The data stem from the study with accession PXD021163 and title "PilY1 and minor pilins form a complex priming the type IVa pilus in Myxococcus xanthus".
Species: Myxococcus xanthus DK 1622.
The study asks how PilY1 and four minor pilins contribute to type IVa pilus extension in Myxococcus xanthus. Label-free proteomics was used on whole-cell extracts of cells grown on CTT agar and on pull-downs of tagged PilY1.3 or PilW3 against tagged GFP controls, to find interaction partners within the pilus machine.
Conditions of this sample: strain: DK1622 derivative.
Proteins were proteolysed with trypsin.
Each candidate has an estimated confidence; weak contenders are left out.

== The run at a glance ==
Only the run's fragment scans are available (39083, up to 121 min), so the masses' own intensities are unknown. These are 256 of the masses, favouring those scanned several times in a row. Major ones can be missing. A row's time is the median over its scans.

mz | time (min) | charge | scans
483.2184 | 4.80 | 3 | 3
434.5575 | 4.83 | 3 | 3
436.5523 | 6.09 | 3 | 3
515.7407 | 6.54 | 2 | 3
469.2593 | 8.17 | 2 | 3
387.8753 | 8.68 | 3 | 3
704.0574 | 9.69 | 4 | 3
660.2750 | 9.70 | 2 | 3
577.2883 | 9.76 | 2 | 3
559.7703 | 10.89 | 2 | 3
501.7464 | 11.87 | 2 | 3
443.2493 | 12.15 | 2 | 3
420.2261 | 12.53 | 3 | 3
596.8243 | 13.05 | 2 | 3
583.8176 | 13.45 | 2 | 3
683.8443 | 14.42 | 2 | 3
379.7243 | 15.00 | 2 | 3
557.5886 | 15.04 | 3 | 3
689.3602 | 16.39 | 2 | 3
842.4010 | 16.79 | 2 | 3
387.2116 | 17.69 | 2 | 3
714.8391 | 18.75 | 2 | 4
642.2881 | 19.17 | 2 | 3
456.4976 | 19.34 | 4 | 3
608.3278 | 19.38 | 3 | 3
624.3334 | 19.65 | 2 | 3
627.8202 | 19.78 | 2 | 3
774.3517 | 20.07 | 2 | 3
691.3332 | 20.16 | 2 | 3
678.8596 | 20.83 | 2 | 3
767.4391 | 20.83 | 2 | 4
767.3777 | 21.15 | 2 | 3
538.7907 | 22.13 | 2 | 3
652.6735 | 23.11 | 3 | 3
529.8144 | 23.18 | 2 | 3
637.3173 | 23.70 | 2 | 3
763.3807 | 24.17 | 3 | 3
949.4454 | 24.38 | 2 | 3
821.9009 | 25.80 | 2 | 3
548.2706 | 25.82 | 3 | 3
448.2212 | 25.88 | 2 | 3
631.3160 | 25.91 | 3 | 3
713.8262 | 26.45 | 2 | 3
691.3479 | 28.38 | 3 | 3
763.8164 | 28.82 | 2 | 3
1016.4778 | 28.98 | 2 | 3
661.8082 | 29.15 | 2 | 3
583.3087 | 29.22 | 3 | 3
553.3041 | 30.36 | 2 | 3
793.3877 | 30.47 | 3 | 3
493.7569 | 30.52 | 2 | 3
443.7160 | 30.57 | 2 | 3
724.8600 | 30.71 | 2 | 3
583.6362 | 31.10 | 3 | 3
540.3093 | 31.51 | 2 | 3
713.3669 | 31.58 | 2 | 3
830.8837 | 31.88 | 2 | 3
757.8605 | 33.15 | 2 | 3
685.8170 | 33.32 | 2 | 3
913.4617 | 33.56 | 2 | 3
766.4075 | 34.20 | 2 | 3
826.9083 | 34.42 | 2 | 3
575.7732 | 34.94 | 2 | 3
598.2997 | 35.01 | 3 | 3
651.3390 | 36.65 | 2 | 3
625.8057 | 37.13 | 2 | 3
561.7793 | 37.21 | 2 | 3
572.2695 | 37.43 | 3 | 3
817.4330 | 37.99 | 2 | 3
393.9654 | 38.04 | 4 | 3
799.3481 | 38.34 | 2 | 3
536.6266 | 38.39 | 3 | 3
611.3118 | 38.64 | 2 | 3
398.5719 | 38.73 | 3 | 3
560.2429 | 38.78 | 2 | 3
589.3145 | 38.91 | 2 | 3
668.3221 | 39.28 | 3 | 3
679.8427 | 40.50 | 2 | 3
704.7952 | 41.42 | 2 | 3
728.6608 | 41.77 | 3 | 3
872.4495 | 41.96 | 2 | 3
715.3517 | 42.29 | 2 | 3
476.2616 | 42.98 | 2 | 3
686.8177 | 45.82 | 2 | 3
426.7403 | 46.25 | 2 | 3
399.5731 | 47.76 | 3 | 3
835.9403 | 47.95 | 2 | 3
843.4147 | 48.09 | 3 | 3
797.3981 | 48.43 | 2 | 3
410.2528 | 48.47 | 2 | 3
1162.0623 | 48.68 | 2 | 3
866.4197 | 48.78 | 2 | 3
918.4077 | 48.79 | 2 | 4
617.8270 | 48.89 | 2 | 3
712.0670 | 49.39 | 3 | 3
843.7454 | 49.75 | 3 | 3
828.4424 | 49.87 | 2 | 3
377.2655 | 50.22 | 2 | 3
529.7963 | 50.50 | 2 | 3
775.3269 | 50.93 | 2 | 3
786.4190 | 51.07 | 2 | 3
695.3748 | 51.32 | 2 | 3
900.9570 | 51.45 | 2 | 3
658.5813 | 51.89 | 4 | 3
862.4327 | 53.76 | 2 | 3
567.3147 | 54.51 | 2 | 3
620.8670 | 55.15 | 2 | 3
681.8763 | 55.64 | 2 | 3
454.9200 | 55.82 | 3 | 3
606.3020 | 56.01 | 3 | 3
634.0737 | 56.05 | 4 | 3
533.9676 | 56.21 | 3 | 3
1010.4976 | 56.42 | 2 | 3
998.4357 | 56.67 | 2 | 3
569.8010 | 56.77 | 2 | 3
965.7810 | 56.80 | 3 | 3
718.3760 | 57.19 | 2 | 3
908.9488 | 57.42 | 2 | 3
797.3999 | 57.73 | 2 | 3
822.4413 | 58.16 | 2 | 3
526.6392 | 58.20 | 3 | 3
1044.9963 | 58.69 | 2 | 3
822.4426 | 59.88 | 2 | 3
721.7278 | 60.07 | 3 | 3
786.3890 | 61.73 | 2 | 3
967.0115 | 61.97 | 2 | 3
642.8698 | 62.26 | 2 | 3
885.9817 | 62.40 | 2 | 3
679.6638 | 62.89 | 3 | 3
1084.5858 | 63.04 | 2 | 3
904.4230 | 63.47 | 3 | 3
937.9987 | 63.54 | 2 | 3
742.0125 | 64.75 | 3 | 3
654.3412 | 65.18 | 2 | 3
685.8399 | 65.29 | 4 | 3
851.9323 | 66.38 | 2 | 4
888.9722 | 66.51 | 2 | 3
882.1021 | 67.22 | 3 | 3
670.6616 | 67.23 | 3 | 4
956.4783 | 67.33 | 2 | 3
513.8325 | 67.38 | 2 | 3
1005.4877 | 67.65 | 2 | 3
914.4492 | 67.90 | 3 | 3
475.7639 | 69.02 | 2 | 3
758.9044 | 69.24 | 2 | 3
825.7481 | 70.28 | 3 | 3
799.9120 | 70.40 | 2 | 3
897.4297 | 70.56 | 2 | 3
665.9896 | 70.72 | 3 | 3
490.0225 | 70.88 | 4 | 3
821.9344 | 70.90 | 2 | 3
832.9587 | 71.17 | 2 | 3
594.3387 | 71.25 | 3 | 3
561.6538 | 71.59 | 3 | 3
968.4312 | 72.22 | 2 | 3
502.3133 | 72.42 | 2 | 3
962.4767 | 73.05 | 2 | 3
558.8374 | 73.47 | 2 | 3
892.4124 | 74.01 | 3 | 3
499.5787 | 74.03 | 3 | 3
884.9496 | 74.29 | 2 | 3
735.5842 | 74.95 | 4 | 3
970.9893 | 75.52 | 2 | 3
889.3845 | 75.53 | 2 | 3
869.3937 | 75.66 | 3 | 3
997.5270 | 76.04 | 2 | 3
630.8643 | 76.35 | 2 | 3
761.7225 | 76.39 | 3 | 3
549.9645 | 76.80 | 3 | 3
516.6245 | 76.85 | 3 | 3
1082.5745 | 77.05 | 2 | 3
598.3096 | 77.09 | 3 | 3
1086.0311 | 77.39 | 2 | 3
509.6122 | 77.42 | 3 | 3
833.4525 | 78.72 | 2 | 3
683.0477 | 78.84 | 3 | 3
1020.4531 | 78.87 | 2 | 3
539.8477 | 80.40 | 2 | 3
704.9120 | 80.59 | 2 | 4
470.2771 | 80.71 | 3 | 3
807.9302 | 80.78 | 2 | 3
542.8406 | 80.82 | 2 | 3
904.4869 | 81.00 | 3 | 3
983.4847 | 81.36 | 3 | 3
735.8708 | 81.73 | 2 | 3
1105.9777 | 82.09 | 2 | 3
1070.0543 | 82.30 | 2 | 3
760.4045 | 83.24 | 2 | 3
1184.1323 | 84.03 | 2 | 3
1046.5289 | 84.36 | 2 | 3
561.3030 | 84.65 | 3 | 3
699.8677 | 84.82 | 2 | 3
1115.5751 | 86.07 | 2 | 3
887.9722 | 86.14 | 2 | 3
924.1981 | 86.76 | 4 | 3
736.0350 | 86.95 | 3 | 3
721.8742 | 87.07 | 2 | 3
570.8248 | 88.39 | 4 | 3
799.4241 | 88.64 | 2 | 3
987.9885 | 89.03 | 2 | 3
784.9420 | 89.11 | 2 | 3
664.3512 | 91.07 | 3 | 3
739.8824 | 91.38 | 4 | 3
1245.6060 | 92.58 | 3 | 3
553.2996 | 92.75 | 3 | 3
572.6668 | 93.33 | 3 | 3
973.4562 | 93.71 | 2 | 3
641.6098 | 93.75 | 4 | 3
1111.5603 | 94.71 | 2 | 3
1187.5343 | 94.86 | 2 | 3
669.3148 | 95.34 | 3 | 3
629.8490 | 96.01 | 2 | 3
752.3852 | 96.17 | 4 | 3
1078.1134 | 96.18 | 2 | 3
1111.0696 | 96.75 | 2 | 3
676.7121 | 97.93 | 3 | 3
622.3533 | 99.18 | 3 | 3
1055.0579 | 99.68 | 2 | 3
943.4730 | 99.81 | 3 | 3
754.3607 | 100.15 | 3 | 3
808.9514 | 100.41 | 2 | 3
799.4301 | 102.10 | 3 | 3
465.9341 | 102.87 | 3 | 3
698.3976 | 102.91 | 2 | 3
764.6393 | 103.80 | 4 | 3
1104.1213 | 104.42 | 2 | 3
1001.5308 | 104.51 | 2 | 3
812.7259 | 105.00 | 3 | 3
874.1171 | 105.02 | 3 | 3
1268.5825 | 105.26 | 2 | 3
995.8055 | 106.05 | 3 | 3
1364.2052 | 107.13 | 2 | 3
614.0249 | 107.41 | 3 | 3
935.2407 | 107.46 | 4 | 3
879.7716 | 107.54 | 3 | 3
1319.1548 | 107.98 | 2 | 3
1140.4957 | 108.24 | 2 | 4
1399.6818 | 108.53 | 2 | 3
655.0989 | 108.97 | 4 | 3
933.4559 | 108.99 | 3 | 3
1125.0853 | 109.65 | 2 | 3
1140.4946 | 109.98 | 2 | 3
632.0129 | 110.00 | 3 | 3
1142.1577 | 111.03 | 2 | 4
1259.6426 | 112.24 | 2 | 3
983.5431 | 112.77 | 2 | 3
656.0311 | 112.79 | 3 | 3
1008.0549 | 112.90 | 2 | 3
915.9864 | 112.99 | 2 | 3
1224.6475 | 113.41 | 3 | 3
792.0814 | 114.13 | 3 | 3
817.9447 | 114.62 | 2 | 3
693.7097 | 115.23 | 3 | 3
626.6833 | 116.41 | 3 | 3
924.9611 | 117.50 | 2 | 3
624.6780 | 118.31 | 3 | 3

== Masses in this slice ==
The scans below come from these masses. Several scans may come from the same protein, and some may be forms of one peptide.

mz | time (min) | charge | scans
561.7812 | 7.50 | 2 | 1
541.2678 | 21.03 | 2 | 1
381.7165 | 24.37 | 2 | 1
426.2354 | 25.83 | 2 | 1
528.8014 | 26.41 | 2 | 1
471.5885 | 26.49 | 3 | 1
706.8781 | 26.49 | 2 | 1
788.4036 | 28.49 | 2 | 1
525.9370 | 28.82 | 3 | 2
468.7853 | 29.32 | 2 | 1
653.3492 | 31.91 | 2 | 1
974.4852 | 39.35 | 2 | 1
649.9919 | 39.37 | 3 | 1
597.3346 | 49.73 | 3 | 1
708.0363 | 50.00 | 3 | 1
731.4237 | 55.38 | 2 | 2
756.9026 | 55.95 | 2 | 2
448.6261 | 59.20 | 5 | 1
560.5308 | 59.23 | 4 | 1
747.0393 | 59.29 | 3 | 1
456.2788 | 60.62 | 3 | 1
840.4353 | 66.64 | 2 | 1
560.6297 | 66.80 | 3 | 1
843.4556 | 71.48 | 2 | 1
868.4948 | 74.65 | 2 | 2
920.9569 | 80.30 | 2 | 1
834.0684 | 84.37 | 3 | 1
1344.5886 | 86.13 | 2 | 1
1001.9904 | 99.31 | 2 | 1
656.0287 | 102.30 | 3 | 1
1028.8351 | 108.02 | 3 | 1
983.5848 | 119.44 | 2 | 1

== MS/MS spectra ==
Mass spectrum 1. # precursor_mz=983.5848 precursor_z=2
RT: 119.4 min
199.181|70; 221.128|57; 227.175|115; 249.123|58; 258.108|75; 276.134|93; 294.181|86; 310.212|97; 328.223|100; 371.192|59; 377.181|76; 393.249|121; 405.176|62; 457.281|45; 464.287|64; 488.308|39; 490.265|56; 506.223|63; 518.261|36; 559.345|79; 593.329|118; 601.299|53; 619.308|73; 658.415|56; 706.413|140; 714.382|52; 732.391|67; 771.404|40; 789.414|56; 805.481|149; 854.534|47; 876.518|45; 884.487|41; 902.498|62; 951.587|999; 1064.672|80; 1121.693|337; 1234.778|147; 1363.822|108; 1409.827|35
ID: ILTFQELGLPPVVAELVK (0.99)
Protein: PilT (pilT, Q6LE25)
Peaks accounted for: a2 199.181; internal TF-CO 221.128; b2 227.175; internal TF 249.123; internal QE 258.108; internal FQ 276.134; internal PPV 294.181; b3-H2O 310.212; b3 328.223; internal QEL 371.192; internal TFQ 377.181; internal PPVV 393.249; internal FQE 405.176; b4-H2O 457.281; internal PPVVA 464.287; y4 488.308; internal LTFQ 490.265; internal TFQE 506.223; internal FQEL 518.261; y5 559.345; internal PPVVAE 593.329; y6 658.415; b6-H2O 714.382; b6 732.391; y8 854.534; b8-H2O 884.487; b8 902.498; y9 951.587; y10 1064.672; y11 1121.693; y12 1234.778; y13 1363.822

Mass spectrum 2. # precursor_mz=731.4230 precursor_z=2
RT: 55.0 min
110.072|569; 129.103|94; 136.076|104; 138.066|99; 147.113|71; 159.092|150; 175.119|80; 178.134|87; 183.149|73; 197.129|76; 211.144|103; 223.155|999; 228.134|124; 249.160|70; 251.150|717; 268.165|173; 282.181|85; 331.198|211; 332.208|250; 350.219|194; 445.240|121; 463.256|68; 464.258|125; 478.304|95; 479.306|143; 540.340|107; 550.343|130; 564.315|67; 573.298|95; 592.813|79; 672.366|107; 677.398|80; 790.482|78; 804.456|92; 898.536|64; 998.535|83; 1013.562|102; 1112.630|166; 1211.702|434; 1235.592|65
ID: HIVVDLIVQNPSK (0.99)
Protein: Aspartokinase (MXAN_3466, Q1D6R0)
Peaks accounted for: imm H 110.072; y1-H2O 129.103; y1 147.113; a2 223.155; internal VQ 228.134; b2 251.150; y3 331.198; b3-H2O 332.208; b3 350.219; y4 445.240; b5 564.315; y5 573.298; y6 672.366; b6 677.398; b7 790.482; y8 898.536; y9 1013.562; y10 1112.630; y11 1211.702

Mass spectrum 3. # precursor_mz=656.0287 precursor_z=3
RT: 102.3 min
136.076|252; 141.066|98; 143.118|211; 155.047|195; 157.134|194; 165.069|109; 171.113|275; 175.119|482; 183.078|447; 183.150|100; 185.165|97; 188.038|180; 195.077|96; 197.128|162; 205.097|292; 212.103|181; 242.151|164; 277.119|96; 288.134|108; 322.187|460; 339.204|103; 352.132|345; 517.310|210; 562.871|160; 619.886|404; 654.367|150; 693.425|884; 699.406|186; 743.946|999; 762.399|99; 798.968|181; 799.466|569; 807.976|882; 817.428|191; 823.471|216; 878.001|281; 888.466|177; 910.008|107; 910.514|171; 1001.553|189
ID: FGM(ox)QTFNQALAALLLRR (0.99)
Protein: PilT (pilT, Q6LE25)
Peaks accounted for: y1 175.119; b2 205.097; b3-CH4SO 288.134; b3 352.132; y10++ 562.871; y11++ 619.886; y12++ 693.425; y13++ 743.946; y14-H2O++ 798.968; y14-NH3++ 799.466; y14++ 807.976; y16-CH4SO++ 878.001; y16++ 910.008; y16++ 13C 910.514

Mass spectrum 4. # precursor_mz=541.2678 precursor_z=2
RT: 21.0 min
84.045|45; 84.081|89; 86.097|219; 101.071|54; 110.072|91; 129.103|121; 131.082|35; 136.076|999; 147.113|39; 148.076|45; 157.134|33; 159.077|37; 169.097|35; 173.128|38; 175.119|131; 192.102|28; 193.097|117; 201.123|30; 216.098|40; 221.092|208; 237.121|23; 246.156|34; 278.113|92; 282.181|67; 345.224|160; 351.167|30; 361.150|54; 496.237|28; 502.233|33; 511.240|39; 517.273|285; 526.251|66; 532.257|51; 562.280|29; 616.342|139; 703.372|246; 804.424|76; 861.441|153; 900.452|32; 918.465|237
ID: YGGTSVGDVAR (0.99)
Protein: Aspartokinase (MXAN_3466, Q1D6R0)
Peaks accounted for: internal GT-CO 131.082; imm Y 136.076; internal GT 159.077; y1 175.119; a2 193.097; internal GGT 216.098; b2 221.092; y2 246.156; b3 278.113; y3 345.224; b4-H2O 361.150; y5 517.273; parent-H2O++ 532.257; y6 616.342; y7 703.372; y8 804.424; y9 861.441; y10-H2O 900.452; y10 918.465

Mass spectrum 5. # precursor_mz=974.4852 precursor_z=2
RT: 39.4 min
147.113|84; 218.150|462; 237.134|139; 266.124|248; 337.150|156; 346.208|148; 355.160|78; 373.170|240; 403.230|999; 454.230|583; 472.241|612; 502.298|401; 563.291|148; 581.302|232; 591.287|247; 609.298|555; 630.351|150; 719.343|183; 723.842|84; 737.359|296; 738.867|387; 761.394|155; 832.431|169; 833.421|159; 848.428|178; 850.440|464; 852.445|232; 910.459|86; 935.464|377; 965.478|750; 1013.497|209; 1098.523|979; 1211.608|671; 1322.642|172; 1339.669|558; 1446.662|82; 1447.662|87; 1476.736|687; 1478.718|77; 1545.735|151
ID: EDKVHQIYSSMQVGQAK (0.99)
Protein: PilT (pilT, Q6LE25)
Peaks accounted for: y1 147.113; y2 218.150; internal VH 237.134; internal HQ 266.124; y3 346.208; b3-H2O 355.160; b3 373.170; y4 403.230; b4-H2O 454.230; b4 472.241; y5 502.298; a5 581.302; b5-H2O 591.287; b5 609.298; y6 630.351; b6-H2O 719.343; b12++ 723.842; b6 737.359; y13++ 738.867; y7 761.394; b7-H2O 832.431; b7-NH3 833.421; y8 848.428; b7 850.440; y15++ 852.445; y9 935.464; parent-H2O++ 965.478; b8 1013.497; y10 1098.523; y11 1211.608; y12-NH3 1322.642; y12 1339.669; b12 1446.662; b12 13C 1447.662; y13 1476.736; b13 1545.735

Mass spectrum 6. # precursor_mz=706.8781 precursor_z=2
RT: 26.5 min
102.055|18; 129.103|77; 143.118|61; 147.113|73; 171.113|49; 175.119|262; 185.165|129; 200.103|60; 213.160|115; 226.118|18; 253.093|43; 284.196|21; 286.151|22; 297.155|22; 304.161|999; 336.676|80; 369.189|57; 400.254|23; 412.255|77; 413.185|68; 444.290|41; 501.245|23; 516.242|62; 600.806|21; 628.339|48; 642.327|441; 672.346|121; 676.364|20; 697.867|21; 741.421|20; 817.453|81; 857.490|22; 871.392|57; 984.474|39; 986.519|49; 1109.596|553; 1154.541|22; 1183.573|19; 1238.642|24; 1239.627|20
ID: LVAQITDRPDER (0.50); or LVAQLTDRPDER (0.50)
These differ only by I and L, which have the same mass.
Protein: Aspartokinase (MXAN_3466, Q1D6R0)
Peaks accounted for, assuming the first: imm E 102.055; internal VA-CO 143.118; internal VA 171.113; y1 175.119; a2 185.165; internal AQ 200.103; b2 213.160; b3 284.196; y2-H2O 286.151; y2 304.161; internal DRP 369.189; b4 412.255; y4 516.242; y10++ 600.806; y5 672.346; parent-H2O++ 697.867; b7 741.421; y7-NH3 871.392; y8-NH3 984.474; b10 1109.596; y10-NH3 1183.573; b11 1238.642

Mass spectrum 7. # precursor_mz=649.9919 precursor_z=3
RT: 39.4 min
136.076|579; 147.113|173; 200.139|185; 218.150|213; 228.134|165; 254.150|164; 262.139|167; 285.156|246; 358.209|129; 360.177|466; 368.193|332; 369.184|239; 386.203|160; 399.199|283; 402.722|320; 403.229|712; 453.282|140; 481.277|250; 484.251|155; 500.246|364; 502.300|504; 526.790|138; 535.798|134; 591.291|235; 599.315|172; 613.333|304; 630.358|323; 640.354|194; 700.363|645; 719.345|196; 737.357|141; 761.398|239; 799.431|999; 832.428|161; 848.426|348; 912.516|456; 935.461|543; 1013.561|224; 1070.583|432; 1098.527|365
Same neutral mass as scan 5, at another charge and at about the same time. Recurring here: that scan's y2, y4, y5, y6, y7, y8, y9 and y10.
ID: EDKVHQIYSSMQVGQAK (0.99)
Protein: PilT (pilT, Q6LE25)
Peaks accounted for: imm Y 136.076; y1 147.113; y2-H2O 200.139; y2 218.150; internal QV 228.134; internal QVG 285.156; b6-H2O++ 360.177; b6++ 369.184; y4-NH3 386.203; y4 403.229; y5 502.300; b5-H2O 591.291; y6-NH3 613.333; y6 630.358; b6-H2O 719.345; b6 737.357; y7 761.398; b7-H2O 832.428; y8 848.426; y9 935.461; y10 1098.527

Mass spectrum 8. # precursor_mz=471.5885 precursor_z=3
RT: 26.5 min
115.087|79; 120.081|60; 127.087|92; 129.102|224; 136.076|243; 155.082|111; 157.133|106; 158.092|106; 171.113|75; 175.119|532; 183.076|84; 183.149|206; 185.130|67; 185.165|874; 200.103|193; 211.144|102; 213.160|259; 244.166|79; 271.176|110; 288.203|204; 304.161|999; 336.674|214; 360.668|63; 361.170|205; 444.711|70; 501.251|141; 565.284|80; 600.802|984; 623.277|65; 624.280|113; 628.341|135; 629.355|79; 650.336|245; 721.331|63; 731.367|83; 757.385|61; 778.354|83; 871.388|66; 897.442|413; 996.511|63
ID: LVAQITDRPDER (0.50); or LVAQLTDRPDER (0.50)
These differ only by I and L, which have the same mass.
Protein: Aspartokinase (MXAN_3466, Q1D6R0)
Peaks accounted for, assuming the first: y1-NH3 158.092; internal VA 171.113; y1 175.119; a2 185.165; internal AQ 200.103; b2 213.160; y2 304.161; y5++ 336.674; y7++ 444.711; y8++ 501.251; y9++ 565.284; y10++ 600.802; y11++ 650.336; y7-NH3 871.388

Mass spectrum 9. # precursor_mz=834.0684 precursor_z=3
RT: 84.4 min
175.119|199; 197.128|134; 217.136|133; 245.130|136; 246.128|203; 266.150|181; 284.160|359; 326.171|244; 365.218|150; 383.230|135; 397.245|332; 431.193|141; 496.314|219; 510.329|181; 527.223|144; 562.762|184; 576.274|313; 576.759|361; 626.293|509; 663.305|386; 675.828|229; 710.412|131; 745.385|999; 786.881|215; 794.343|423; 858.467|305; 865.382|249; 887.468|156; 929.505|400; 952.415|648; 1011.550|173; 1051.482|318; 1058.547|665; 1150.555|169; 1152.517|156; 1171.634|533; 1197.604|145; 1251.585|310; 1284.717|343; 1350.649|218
ID: C(cam)LAAQEAGHDVVVVVSAMSGETNR (0.90)
Protein: Aspartokinase (MXAN_3466, Q1D6R0)
Peaks accounted for: y1 175.119; a2 246.128; b10++ 527.223; y5 576.274; b11++ 576.759; b12++ 626.293; y6 663.305; b13++ 675.828; y7 794.343; y8 865.382; y9 952.415; y10 1051.482; y11 1150.555; b11 1152.517; b12 1251.585; b13 1350.649

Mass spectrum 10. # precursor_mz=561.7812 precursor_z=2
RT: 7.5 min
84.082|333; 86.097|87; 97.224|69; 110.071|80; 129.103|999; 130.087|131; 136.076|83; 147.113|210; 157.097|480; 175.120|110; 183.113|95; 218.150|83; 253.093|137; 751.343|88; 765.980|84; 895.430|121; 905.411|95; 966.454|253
ID: GVAYDRNEAK (0.90)
Protein: Aspartokinase (MXAN_3466, Q1D6R0)
Peaks accounted for: imm K-NH3 84.082; a2 129.103; y1-NH3 130.087; imm Y 136.076; y1 147.113; b2 157.097; y2 218.150; y7 895.430; b8 905.411

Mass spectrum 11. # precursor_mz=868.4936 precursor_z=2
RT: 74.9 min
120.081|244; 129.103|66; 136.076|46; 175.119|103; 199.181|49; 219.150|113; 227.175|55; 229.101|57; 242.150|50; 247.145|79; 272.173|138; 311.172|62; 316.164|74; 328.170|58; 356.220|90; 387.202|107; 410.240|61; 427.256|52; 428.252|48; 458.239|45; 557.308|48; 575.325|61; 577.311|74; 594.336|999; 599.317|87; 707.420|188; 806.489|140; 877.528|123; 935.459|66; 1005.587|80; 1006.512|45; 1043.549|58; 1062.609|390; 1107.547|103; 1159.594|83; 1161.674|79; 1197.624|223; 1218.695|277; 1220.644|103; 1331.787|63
ID: no reliable match

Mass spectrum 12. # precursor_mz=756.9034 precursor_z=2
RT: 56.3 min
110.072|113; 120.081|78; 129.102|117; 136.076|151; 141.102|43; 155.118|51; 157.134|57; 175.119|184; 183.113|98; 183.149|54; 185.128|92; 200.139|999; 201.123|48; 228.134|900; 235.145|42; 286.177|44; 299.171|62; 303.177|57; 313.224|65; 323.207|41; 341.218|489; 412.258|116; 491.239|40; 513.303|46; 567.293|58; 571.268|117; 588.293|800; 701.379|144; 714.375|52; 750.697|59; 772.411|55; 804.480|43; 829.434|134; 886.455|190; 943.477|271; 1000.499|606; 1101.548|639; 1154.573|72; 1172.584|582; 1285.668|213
ID: NILATGGGGALPGMQR (0.99)
Protein: PilT (pilT, Q6LE25)
Peaks accounted for: internal LA-CO 157.134; y1 175.119; internal LA 185.128; a2 200.139; b2 228.134; internal LAT 286.177; internal GGAL 299.171; y2 303.177; a3 313.224; b3-H2O 323.207; b3 341.218; b4 412.258; y4 491.239; b5 513.303; y5-NH3 571.268; y5 588.293; y6 701.379; y7 772.411; y8 829.434; y9 886.455; y10 943.477; y11 1000.499; y12 1101.548; y13-H2O 1154.573; y13 1172.584; y14 1285.668

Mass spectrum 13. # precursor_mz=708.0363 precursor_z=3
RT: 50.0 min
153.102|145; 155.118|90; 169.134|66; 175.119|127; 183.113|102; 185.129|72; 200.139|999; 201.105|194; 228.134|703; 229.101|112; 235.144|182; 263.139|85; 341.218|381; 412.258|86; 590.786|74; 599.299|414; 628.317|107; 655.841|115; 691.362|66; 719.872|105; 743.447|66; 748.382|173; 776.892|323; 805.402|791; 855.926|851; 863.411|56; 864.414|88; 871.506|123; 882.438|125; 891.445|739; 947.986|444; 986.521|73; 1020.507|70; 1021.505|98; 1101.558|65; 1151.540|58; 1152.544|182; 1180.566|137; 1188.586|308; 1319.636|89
Relative to scan 12, the neutral mass is about 609.29 Da heavier. Shared peaks include scan 12's b2, b3, b4 and y1.
ID: NILATGGGGALPGMQRPGGGAGGR (0.99)
Protein: PilT (pilT, Q6LE25)
Peaks accounted for: y1 175.119; internal LA 185.129; a2 200.139; b2 228.134; b3 341.218; b4 412.258; y13-NH3++ 590.786; y13++ 599.299; y8 628.317; y14++ 655.841; y15++ 691.362; y16++ 719.872; y17++ 748.382; y18++ 776.892; y19++ 805.402; y20++ 855.926; y21-H2O++ 882.438; y21++ 891.445; y22++ 947.986; y13-NH3 1180.566

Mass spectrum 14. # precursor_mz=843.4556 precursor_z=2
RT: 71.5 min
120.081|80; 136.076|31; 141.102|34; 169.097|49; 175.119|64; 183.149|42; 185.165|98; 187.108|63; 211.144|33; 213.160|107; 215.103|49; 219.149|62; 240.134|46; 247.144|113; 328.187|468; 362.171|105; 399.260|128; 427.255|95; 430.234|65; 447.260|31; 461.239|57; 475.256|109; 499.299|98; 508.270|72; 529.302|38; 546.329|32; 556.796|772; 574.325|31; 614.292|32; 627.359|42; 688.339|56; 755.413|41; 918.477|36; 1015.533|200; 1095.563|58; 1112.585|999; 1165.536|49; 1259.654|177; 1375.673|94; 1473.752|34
ID: VLDVFPPYQQPQVR (0.99)
Protein: PilT (pilT, Q6LE25)
Peaks accounted for: imm F 120.081; imm Y 136.076; y1 175.119; a2 185.165; internal DV-CO 187.108; b2 213.160; internal DV 215.103; internal VF-CO 219.149; internal VF 247.144; b3 328.187; internal DVF 362.171; a4 399.260; b4 427.255; internal LDVF 475.256; y4 499.299; y8++ 508.270; a5 546.329; y9++ 556.796; b5 574.325; internal PPYQQ 614.292; y5 627.359; y6 755.413; y7 918.477; y8 1015.533; y9-NH3 1095.563; y9 1112.585; y10 1259.654; y12 1473.752

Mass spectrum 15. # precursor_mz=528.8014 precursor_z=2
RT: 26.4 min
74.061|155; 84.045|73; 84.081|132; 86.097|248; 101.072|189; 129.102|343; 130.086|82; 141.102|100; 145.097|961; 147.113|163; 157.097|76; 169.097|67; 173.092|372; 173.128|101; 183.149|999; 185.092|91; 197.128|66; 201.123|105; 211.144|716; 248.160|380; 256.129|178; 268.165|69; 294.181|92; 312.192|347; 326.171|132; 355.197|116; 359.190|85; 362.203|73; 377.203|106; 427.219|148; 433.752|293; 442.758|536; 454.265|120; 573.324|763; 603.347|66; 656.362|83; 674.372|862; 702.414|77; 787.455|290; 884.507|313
ID: TAPLTPVETK (0.99)
Protein: PilT (pilT, Q6LE25)
Peaks accounted for: a1 74.061; imm E-H2O 84.045; imm K-NH3 84.081; imm L/I 86.097; y1-H2O 129.102; y1-NH3 130.086; internal AP-CO 141.102; a2 145.097; y1 147.113; internal AP 169.097; b2 173.092; internal PL-CO 183.149; internal PV 197.128; internal PL 211.144; y2 248.160; internal PLT-H2O 294.181; internal PLT 312.192; internal PVE 326.171; y3-H2O 359.190; y3 377.203; internal TPVE 427.219; y8-H2O++ 433.752; y8++ 442.758; y5 573.324; y6-H2O 656.362; y6 674.372; y7 787.455; y8 884.507

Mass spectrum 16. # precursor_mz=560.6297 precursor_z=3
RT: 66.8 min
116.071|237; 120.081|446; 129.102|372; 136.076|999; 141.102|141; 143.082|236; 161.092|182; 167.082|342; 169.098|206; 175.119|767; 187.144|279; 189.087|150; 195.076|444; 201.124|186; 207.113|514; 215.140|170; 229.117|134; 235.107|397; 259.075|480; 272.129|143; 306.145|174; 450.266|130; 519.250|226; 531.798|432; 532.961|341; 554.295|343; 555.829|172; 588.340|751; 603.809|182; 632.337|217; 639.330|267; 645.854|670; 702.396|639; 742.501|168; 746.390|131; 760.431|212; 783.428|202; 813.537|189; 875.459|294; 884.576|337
ID: STTLASMIDKINTER (0.90)
Protein: PilT (pilT, Q6LE25)
Peaks accounted for: a2 161.092; y1 175.119; b2 189.087; y4 519.250; y10++ 603.809; y5 632.337; y11++ 639.330; y13++ 746.390; y6 760.431; y7 875.459

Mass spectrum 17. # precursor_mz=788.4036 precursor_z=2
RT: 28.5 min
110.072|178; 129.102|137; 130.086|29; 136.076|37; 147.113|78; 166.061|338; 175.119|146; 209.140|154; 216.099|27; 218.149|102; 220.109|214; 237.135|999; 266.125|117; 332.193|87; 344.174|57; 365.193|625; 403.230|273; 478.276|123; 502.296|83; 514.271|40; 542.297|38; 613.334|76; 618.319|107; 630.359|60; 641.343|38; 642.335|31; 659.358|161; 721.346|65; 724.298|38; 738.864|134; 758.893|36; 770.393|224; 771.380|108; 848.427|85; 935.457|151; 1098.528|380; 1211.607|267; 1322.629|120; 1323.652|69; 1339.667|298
Compared with scan 7, this peptide measures about 372.16 Da lighter. The peaks in common include scan 7's y1, y2, y4, y5, y6, y8, y9 and y10. Moved by the same mass: scan 7's b6 to 365.193 (b3 here).
ID: VHQIYSSMQVGQAK (0.99)
Protein: PilT (pilT, Q6LE25)
Peaks accounted for: imm H 110.072; y1-H2O 129.102; y1-NH3 130.086; imm Y 136.076; y1 147.113; a2 209.140; y2 218.149; b2 237.135; internal HQ 266.125; b3 365.193; y4 403.230; b4 478.276; y5 502.296; y6-NH3 613.334; y6 630.359; b5 641.343; y13++ 738.864; y8 848.427; y9 935.457; y10 1098.528; y11 1211.607; y12-NH3 1322.629; y12 1339.667

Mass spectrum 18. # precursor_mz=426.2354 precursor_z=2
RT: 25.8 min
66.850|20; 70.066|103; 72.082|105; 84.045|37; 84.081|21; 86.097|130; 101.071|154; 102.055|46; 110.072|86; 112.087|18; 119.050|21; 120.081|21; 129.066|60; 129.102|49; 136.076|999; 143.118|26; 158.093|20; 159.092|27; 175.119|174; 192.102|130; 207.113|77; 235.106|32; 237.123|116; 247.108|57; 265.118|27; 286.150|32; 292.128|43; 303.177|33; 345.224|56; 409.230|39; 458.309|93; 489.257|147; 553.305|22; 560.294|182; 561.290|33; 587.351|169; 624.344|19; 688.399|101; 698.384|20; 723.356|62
ID: YTELAVR (0.99)
Protein: Aspartokinase (MXAN_3466, Q1D6R0)
Peaks accounted for: imm V 72.082; imm E-H2O 84.045; imm L/I 86.097; imm E 102.055; imm R-NH3 112.087; imm Y 136.076; y1-NH3 158.093; y1 175.119; a2 237.123; b2-H2O 247.108; b2 265.118; y3 345.224; y4 458.309; y5 587.351; y6 688.399

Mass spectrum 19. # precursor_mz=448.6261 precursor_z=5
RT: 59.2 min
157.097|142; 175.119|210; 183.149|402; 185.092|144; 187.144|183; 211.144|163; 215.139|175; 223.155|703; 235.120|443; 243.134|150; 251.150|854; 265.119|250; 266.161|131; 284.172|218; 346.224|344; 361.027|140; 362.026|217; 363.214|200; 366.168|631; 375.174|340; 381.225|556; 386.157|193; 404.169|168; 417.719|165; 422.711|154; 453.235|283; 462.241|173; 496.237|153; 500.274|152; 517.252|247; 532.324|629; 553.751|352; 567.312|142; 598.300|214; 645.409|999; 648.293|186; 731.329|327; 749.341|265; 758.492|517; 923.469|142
ID: HEHIMTIEDPIEYLHPHK (0.99)
Protein: PilT (pilT, Q6LE25)
Peaks accounted for: y2-H2O 266.161; y2 284.172; y3-H2O 363.214; b6-H2O++ 366.168; b6++ 375.174; y3 381.225; b3-H2O 386.157; b3 404.169; b7-H2O++ 422.711; y7-H2O++ 453.235; y7++ 462.241; b8++ 496.237; y4-H2O 500.274; b4 517.252; b9++ 553.751; y9++ 567.312; b5 648.293; b6-H2O 731.329; b6 749.341; y7 923.469

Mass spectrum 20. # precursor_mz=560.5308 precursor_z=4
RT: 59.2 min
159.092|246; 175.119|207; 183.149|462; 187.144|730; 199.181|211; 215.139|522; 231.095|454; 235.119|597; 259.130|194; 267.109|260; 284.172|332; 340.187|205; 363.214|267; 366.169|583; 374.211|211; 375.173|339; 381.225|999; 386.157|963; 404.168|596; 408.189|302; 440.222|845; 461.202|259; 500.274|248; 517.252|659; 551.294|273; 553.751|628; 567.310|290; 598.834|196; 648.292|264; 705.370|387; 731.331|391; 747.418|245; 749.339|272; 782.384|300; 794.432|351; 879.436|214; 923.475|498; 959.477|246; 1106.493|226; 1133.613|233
The same neutral mass as scan 19, at another charge and at about the same time. Recurring here: that scan's b5, b6, b6++, b9++, y2, y3, y7 and y9++.
ID: HEHIMTIEDPIEYLHPHK (0.99)
Protein: PilT (pilT, Q6LE25)
Peaks accounted for: internal TI-CO 187.144; internal TI 215.139; internal HP 235.119; b4++ 259.130; b2 267.109; y2 284.172; internal PIE 340.187; y3-H2O 363.214; b6-H2O++ 366.169; b6++ 375.173; y3 381.225; b3-H2O 386.157; b3 404.168; y4-H2O 500.274; b4 517.252; b9++ 553.751; y9++ 567.310; b5 648.292; b6-H2O 731.331; b6 749.339; y6 794.432; y7 923.475; b9 1106.493; y9 1133.613

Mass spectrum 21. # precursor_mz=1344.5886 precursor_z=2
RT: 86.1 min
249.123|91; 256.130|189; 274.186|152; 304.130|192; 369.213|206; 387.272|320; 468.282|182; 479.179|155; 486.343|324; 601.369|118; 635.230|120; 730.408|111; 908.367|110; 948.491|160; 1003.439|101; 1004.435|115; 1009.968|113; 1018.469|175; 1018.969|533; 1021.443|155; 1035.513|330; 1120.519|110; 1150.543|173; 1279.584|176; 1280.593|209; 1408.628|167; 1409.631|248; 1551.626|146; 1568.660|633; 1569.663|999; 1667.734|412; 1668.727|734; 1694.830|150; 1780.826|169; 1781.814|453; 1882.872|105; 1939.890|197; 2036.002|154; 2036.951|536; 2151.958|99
ID: SSFTDDPGTLVC(cam)EEDSSMEDVLVR (0.99)
Protein: Aspartokinase (MXAN_3466, Q1D6R0)
Peaks accounted for: internal FT 249.123; internal PGT 256.130; y2 274.186; b3-H2O 304.130; internal PGTL 369.213; y3 387.272; internal PGTLV 468.282; internal FTDD 479.179; y4 486.343; y5 601.369; b6-H2O 635.230; y6 730.408; b9 908.367; y8 948.491; b10-H2O 1003.439; b10-H2O 13C 1004.435; y18-NH3++ 1009.968; y18++ 1018.469; b10 1021.443; y9 1035.513; b11 1120.519; y10 1150.543; y11 1279.584; y11 13C 1280.593; y12 1408.628; y12 13C 1409.631; y13-NH3 1551.626; y13 1568.660; y13 13C 1569.663; y14 1667.734; y14 13C 1668.727; y15 1780.826

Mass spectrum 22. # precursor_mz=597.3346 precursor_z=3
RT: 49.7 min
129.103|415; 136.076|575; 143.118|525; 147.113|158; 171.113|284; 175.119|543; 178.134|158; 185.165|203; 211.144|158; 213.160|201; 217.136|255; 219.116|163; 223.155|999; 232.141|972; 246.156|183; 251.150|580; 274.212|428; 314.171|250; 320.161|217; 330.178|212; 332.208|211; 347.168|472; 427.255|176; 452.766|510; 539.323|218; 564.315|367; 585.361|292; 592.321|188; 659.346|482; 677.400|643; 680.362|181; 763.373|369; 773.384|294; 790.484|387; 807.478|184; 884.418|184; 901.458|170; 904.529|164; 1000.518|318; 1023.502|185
Relative to scan 2, this peptide measures about 328.15 Da heavier. Recurring here: that scan's b2, b5, b6 and b7. Shifted by that mass: that scan's y3 to 659.346 (y6 here), y4 to 773.384 (y7 here), y5 to 901.458 (y8 here), y6 to 1000.518 (y9 here).
ID: HIVVDLIVQNPSKDGR (0.99)
Protein: Aspartokinase (MXAN_3466, Q1D6R0)
Peaks accounted for: y1 175.119; internal IV-CO 185.165; internal IV 213.160; a2 223.155; y2 232.141; b2 251.150; internal VVD 314.171; y6++ 330.178; b3-H2O 332.208; y3 347.168; internal IVVD 427.255; b5 564.315; y6 659.346; b6 677.400; y7 773.384; b7 790.484; y8-NH3 884.418; y8 901.458; y9 1000.518

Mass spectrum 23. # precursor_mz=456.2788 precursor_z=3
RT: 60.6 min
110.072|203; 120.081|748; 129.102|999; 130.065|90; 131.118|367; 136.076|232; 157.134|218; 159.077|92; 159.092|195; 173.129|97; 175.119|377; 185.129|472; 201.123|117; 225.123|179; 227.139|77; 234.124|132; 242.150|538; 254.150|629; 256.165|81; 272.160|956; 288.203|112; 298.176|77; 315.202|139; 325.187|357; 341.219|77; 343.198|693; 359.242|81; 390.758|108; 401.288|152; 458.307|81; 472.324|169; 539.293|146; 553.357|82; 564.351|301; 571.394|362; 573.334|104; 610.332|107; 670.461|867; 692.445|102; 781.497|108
ID: NFKTALKYILR (0.99)
Protein: PilT (pilT, Q6LE25)
Peaks accounted for: imm F 120.081; imm Y 136.076; y1 175.119; a2 234.124; y2 288.203; y3 401.288; y9++ 553.357; y4 564.351; y5 692.445
Likely co-fragmented peptide: LQVVLLAR (2+, m/z 456.31): b2 242.150; b3 341.219; y3 359.242; y4 472.324; y5 571.394; y6 670.461

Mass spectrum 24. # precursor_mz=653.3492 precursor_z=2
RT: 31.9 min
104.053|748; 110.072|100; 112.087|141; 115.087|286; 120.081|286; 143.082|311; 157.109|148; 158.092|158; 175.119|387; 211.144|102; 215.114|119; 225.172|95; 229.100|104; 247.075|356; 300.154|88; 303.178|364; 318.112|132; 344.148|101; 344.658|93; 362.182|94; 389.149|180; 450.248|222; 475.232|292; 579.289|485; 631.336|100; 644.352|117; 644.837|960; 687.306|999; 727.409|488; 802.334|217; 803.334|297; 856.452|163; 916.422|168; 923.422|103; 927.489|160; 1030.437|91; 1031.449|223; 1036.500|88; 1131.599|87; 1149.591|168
ID: RLITQDEAFGR (0.99)
Protein: PilT (pilT, Q6LE25)
Peaks accounted for: imm R-NH3 112.087; imm F 120.081; y1-H2O 157.109; y1-NH3 158.092; y1 175.119; y2-NH3 215.114; y3-NH3 362.182; y4 450.248; y5 579.289; parent-NH3++ 644.837; b6 727.409; b7 856.452; y8 923.422; b8 927.489; y9 1036.500; y10 1149.591
Likely co-fragmented peptide: AAMDLDPDGDGAR (2+, m/z 652.28): b2 143.082; y3 303.178; b4 389.149; y7 687.306; y8 802.334; y10 1030.437

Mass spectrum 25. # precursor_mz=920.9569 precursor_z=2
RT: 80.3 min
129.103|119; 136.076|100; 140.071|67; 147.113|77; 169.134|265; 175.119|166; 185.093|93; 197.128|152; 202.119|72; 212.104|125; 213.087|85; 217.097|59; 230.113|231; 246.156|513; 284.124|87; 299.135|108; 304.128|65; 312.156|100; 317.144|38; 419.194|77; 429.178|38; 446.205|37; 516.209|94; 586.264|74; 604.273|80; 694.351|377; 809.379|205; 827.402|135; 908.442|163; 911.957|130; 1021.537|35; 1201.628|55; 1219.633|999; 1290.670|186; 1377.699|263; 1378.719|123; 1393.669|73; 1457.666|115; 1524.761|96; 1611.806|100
ID: QTSFSAPTLVDGYLDAR (0.99)
Protein: Uncharacterized protein (MXAN_2426, Q1D9M7)
Peaks accounted for: imm Y 136.076; y1 175.119; a2 202.119; b2-H2O 212.104; b2-NH3 213.087; b2 230.113; y2 246.156; b3-H2O 299.135; b3 317.144; b4-H2O 446.205; b6-H2O 604.273; y6 694.351; y7 809.379; y8 908.442; parent-H2O++ 911.957; y9 1021.537; y11-H2O 1201.628; y11 1219.633; y12 1290.670; y13 1377.699; y14 1524.761; y15 1611.806

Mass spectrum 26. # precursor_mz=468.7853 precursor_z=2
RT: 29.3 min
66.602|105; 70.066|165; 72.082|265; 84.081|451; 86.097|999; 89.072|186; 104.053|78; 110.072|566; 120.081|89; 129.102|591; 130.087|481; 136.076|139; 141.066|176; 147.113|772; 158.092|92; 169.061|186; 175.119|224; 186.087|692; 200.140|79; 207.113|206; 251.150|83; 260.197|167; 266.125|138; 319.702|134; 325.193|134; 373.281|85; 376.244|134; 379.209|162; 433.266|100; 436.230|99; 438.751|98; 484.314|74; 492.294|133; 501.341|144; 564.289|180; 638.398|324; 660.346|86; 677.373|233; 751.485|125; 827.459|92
ID: ANLHQLLK (0.99)
Protein: PilT (pilT, Q6LE25)
Peaks accounted for: imm K-NH3 84.081; imm L/I 86.097; imm H 110.072; y1-H2O 129.102; y1-NH3 130.087; y1 147.113; a2 158.092; b2-NH3 169.061; b2 186.087; internal LH 251.150; y2 260.197; internal HQ 266.125; y5++ 319.702; y3 373.281; y6++ 376.244; internal LHQ 379.209; y7++ 433.266; b4 436.230; y4-NH3 484.314; internal LHQL 492.294; y4 501.341; b5 564.289; y5 638.398; b6-NH3 660.346; b6 677.373; y6 751.485

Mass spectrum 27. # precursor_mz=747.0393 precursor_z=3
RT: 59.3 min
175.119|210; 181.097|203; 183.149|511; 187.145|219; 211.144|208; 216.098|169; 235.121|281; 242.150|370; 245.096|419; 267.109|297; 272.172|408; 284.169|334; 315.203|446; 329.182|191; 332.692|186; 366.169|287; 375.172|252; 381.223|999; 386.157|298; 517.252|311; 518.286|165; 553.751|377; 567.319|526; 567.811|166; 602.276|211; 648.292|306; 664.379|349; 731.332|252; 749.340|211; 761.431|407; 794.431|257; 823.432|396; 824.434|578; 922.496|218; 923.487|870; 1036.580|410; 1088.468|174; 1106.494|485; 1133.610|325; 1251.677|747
Same neutral mass as scan 19, in a different charge state and at about the same time. The peaks in common include that scan's b4, b5, b6, b6++, b9++, y2 and y3.
ID: HEHIMTIEDPIEYLHPHK (0.99)
Protein: PilT (pilT, Q6LE25)
Peaks accounted for: internal PI-CO 183.149; internal PI 211.144; internal HP 235.121; b2 267.109; y2 284.169; b6-H2O++ 366.169; b6++ 375.172; y3 381.223; b3-H2O 386.157; b4 517.252; y4 518.286; b9++ 553.751; b10++ 602.276; b5 648.292; b6-H2O 731.332; b6 749.340; y6 794.431; b9 1106.494; y9 1133.610

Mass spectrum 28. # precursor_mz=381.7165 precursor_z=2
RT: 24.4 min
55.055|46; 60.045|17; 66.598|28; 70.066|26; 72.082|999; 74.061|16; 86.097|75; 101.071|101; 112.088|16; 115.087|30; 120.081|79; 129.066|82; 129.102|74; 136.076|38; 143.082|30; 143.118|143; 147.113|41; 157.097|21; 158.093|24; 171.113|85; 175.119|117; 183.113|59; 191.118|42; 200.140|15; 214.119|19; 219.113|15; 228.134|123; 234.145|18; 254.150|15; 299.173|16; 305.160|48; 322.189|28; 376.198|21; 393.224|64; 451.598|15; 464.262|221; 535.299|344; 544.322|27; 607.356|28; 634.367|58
ID: GAVAAAFR (0.99)
Protein: PilT (pilT, Q6LE25)
Peaks accounted for: imm V 72.082; a2 101.071; imm R-NH3 112.088; internal AA-CO 115.087; imm F 120.081; b2 129.066; internal AA 143.082; internal AV-CO 143.118; y1-NH3 158.093; internal AV 171.113; y1 175.119; internal AF-CO 191.118; a3 200.140; internal AAA 214.119; internal AF 219.113; b3 228.134; b4 299.173; y2-NH3 305.160; y2 322.189; y3-NH3 376.198; y3 393.224; y4 464.262; y5 535.299; y6 634.367

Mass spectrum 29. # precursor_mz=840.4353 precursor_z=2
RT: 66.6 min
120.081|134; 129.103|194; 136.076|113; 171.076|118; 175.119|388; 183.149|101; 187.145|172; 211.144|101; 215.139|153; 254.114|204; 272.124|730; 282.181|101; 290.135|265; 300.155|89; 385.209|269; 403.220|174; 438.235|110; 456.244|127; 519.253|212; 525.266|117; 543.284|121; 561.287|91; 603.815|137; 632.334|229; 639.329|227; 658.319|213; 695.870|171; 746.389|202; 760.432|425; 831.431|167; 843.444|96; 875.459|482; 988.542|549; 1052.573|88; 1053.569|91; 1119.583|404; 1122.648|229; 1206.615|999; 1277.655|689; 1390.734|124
The same neutral mass as scan 16, at another charge and at about the same time. The peaks in common include that scan's y1, y4, y5, y6, y7, y10++, y11++ and y13++.
ID: STTLASMIDKINTER (0.99)
Protein: PilT (pilT, Q6LE25)
Peaks accounted for: b2-H2O 171.076; y1 175.119; internal TL-CO 187.145; internal TL 215.139; b3-H2O 272.124; b3 290.135; b4-H2O 385.209; b4 403.220; y7++ 438.235; b5-H2O 456.244; y4 519.253; b6-H2O 543.284; b6 561.287; y10++ 603.815; y5 632.334; y11++ 639.329; y12++ 695.870; y13++ 746.389; y6 760.432; parent-H2O++ 831.431; y7 875.459; y8 988.542; y9 1119.583; y10 1206.615; y11 1277.655; y12 1390.734

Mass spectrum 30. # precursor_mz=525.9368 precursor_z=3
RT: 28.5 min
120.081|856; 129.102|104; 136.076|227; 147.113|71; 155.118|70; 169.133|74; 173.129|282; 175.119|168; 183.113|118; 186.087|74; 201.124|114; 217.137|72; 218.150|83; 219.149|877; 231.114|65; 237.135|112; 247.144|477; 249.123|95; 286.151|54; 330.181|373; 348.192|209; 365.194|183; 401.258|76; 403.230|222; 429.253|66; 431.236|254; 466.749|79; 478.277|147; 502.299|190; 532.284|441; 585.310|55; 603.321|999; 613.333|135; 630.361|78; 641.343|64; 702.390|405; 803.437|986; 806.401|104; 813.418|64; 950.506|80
Same neutral mass as scan 17, in a different charge state and at about the same time. Shared peaks include scan 17's b3, b4, b5, y1, y2, y4, y5 and y6.
ID: VHQIYSSMQVGQAK (0.99)
Protein: PilT (pilT, Q6LE25)
Peaks accounted for: y1-H2O 129.102; imm Y 136.076; y1 147.113; y2-NH3 201.124; y2 218.150; b2 237.135; b3 365.194; y4 403.230; b4 478.277; y5 502.299; y6-NH3 613.333; y6 630.361; b5 641.343
Likely co-fragmented peptide: VFTVATGAQR (2+, m/z 525.29): y1 175.119; b2 247.144; b3 348.192; y4 431.236; y5 532.284; y6 603.321; y7 702.390; y8 803.437; y9 950.506

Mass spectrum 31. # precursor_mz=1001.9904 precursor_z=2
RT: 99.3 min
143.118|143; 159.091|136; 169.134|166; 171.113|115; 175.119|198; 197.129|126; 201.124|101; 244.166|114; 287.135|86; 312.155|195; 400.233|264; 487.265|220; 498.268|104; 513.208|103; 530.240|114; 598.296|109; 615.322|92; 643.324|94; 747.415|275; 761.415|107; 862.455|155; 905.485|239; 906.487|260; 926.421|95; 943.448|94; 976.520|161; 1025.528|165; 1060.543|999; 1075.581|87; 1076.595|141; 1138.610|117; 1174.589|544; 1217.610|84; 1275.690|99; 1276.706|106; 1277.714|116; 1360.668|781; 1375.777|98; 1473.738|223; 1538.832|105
ID: WGTGQIWNPTDFLSPQR (0.99)
Protein: Uncharacterized protein (MXAN_2426, Q1D9M7)
Peaks accounted for: imm W 159.091; y1 175.119; internal LS 201.124; internal TGQ 287.135; y3 400.233; y4 487.265; b5-NH3 513.208; b5 530.240; b6 643.324; y6 747.415; y7 862.455; b8-NH3 926.421; b8 943.448; y9 1060.543; y10 1174.589; y11 1360.668; y12 1473.738

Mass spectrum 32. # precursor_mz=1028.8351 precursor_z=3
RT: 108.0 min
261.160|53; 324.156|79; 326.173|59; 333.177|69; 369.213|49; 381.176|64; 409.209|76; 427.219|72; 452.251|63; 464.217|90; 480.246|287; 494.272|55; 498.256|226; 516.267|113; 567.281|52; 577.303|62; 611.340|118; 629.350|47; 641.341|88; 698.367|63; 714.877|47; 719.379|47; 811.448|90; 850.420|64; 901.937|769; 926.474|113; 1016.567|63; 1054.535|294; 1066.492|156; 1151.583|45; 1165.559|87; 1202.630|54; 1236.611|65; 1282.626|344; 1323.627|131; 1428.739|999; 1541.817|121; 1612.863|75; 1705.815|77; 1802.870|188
ID: ALHTAFGLDQPMPPEGVSAVSEMAALMGEK (0.99)
Protein: Aspartokinase (MXAN_3466, Q1D6R0)
Peaks accounted for: internal PPE 324.156; y3 333.177; internal PPEG 381.176; y4 464.217; internal PPEGV 480.246; b5 494.272; internal PPEGVS 567.281; y5 577.303; b6 641.341; b7 698.367; y7 719.379; b8 811.448; y8 850.420; y18++ 901.937; b9 926.474; b10 1054.535; y10 1066.492; b11 1151.583; y11 1165.559; b12 1282.626; y13 1323.627; y17 1705.815; y18 1802.870
Likely co-fragmented peptide: ETLTALPEWSVEALDGVVK (2+, m/z 1029.04): b5 516.267; b6 629.350; y10 1016.567; y13 1428.739; y14 1541.817; y15 1612.863

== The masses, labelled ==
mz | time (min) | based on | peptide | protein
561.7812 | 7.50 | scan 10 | GVAYDRNEAK | Aspartokinase (Q1D6R0)
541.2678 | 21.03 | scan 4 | YGGTSVGDVAR | Aspartokinase (Q1D6R0)
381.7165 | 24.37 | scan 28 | GAVAAAFR | pilT
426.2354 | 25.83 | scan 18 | YTELAVR | Aspartokinase (Q1D6R0)
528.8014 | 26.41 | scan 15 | TAPLTPVETK | pilT
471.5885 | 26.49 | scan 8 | LVAQITDRPDER (I or L uncertain) | Aspartokinase (Q1D6R0)
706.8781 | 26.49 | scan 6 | LVAQITDRPDER (I or L uncertain) | Aspartokinase (Q1D6R0)
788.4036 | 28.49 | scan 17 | VHQIYSSMQVGQAK | pilT
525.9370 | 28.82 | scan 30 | VHQIYSSMQVGQAK | pilT
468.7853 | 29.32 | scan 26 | ANLHQLLK | pilT
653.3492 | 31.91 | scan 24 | RLITQDEAFGR | pilT
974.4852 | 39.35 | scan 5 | EDKVHQIYSSMQVGQAK | pilT
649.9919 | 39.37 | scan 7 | EDKVHQIYSSMQVGQAK | pilT
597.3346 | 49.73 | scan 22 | HIVVDLIVQNPSKDGR | Aspartokinase (Q1D6R0)
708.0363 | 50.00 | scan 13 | NILATGGGGALPGMQRPGGGAGGR | pilT
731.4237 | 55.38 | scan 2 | HIVVDLIVQNPSK | Aspartokinase (Q1D6R0)
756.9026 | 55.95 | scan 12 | NILATGGGGALPGMQR | pilT
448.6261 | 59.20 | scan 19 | HEHIMTIEDPIEYLHPHK | pilT
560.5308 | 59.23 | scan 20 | HEHIMTIEDPIEYLHPHK | pilT
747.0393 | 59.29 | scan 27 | HEHIMTIEDPIEYLHPHK | pilT
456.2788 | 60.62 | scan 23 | NFKTALKYILR | pilT
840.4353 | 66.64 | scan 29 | STTLASMIDKINTER | pilT
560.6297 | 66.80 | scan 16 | STTLASMIDKINTER | pilT
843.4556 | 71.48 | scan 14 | VLDVFPPYQQPQVR | pilT
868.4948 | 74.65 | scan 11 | not assigned | -
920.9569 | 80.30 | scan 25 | QTSFSAPTLVDGYLDAR | Uncharacterized protein (Q1D9M7)
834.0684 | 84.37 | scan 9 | C(cam)LAAQEAGHDVVVVVSAMSGETNR | Aspartokinase (Q1D6R0)
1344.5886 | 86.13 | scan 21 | SSFTDDPGTLVC(cam)EEDSSMEDVLVR | Aspartokinase (Q1D6R0)
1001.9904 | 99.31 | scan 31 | WGTGQIWNPTDFLSPQR | Uncharacterized protein (Q1D9M7)
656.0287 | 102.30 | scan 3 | FGM(ox)QTFNQALAALLLRR | pilT
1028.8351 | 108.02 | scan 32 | ALHTAFGLDQPMPPEGVSAVSEMAALMGEK | Aspartokinase (Q1D6R0)
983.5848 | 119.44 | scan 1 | ILTFQELGLPPVVAELVK | pilT

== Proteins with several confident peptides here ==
- Scans 1, 3, 5, 7, 12, 13, 14, 15, 16, 17, 19, 20, 23, 24, 26, 27, 28, 29 and 30: 14 peptides of PilT (pilT, Q6LE25). These scans cover residues 2-9, 40-49, 91-98, 104-121, 138-170, 185-195, 241-254, 297-340 and 349-372 of its 372 residues.
- Scans 2, 4, 6, 8, 9, 10, 18, 21, 22 and 32: 9 peptides of Aspartokinase (MXAN_3466, Q1D6R0). These scans cover residues 8-18, 26-49, 53-64, 230-263, 287-302 and 388-424 of its 425 residues.
- Scans 25 and 31: 2 peptides of Uncharacterized protein (MXAN_2426, Q1D9M7). These scans cover residues 147-163 and 222-238 of its 545 residues.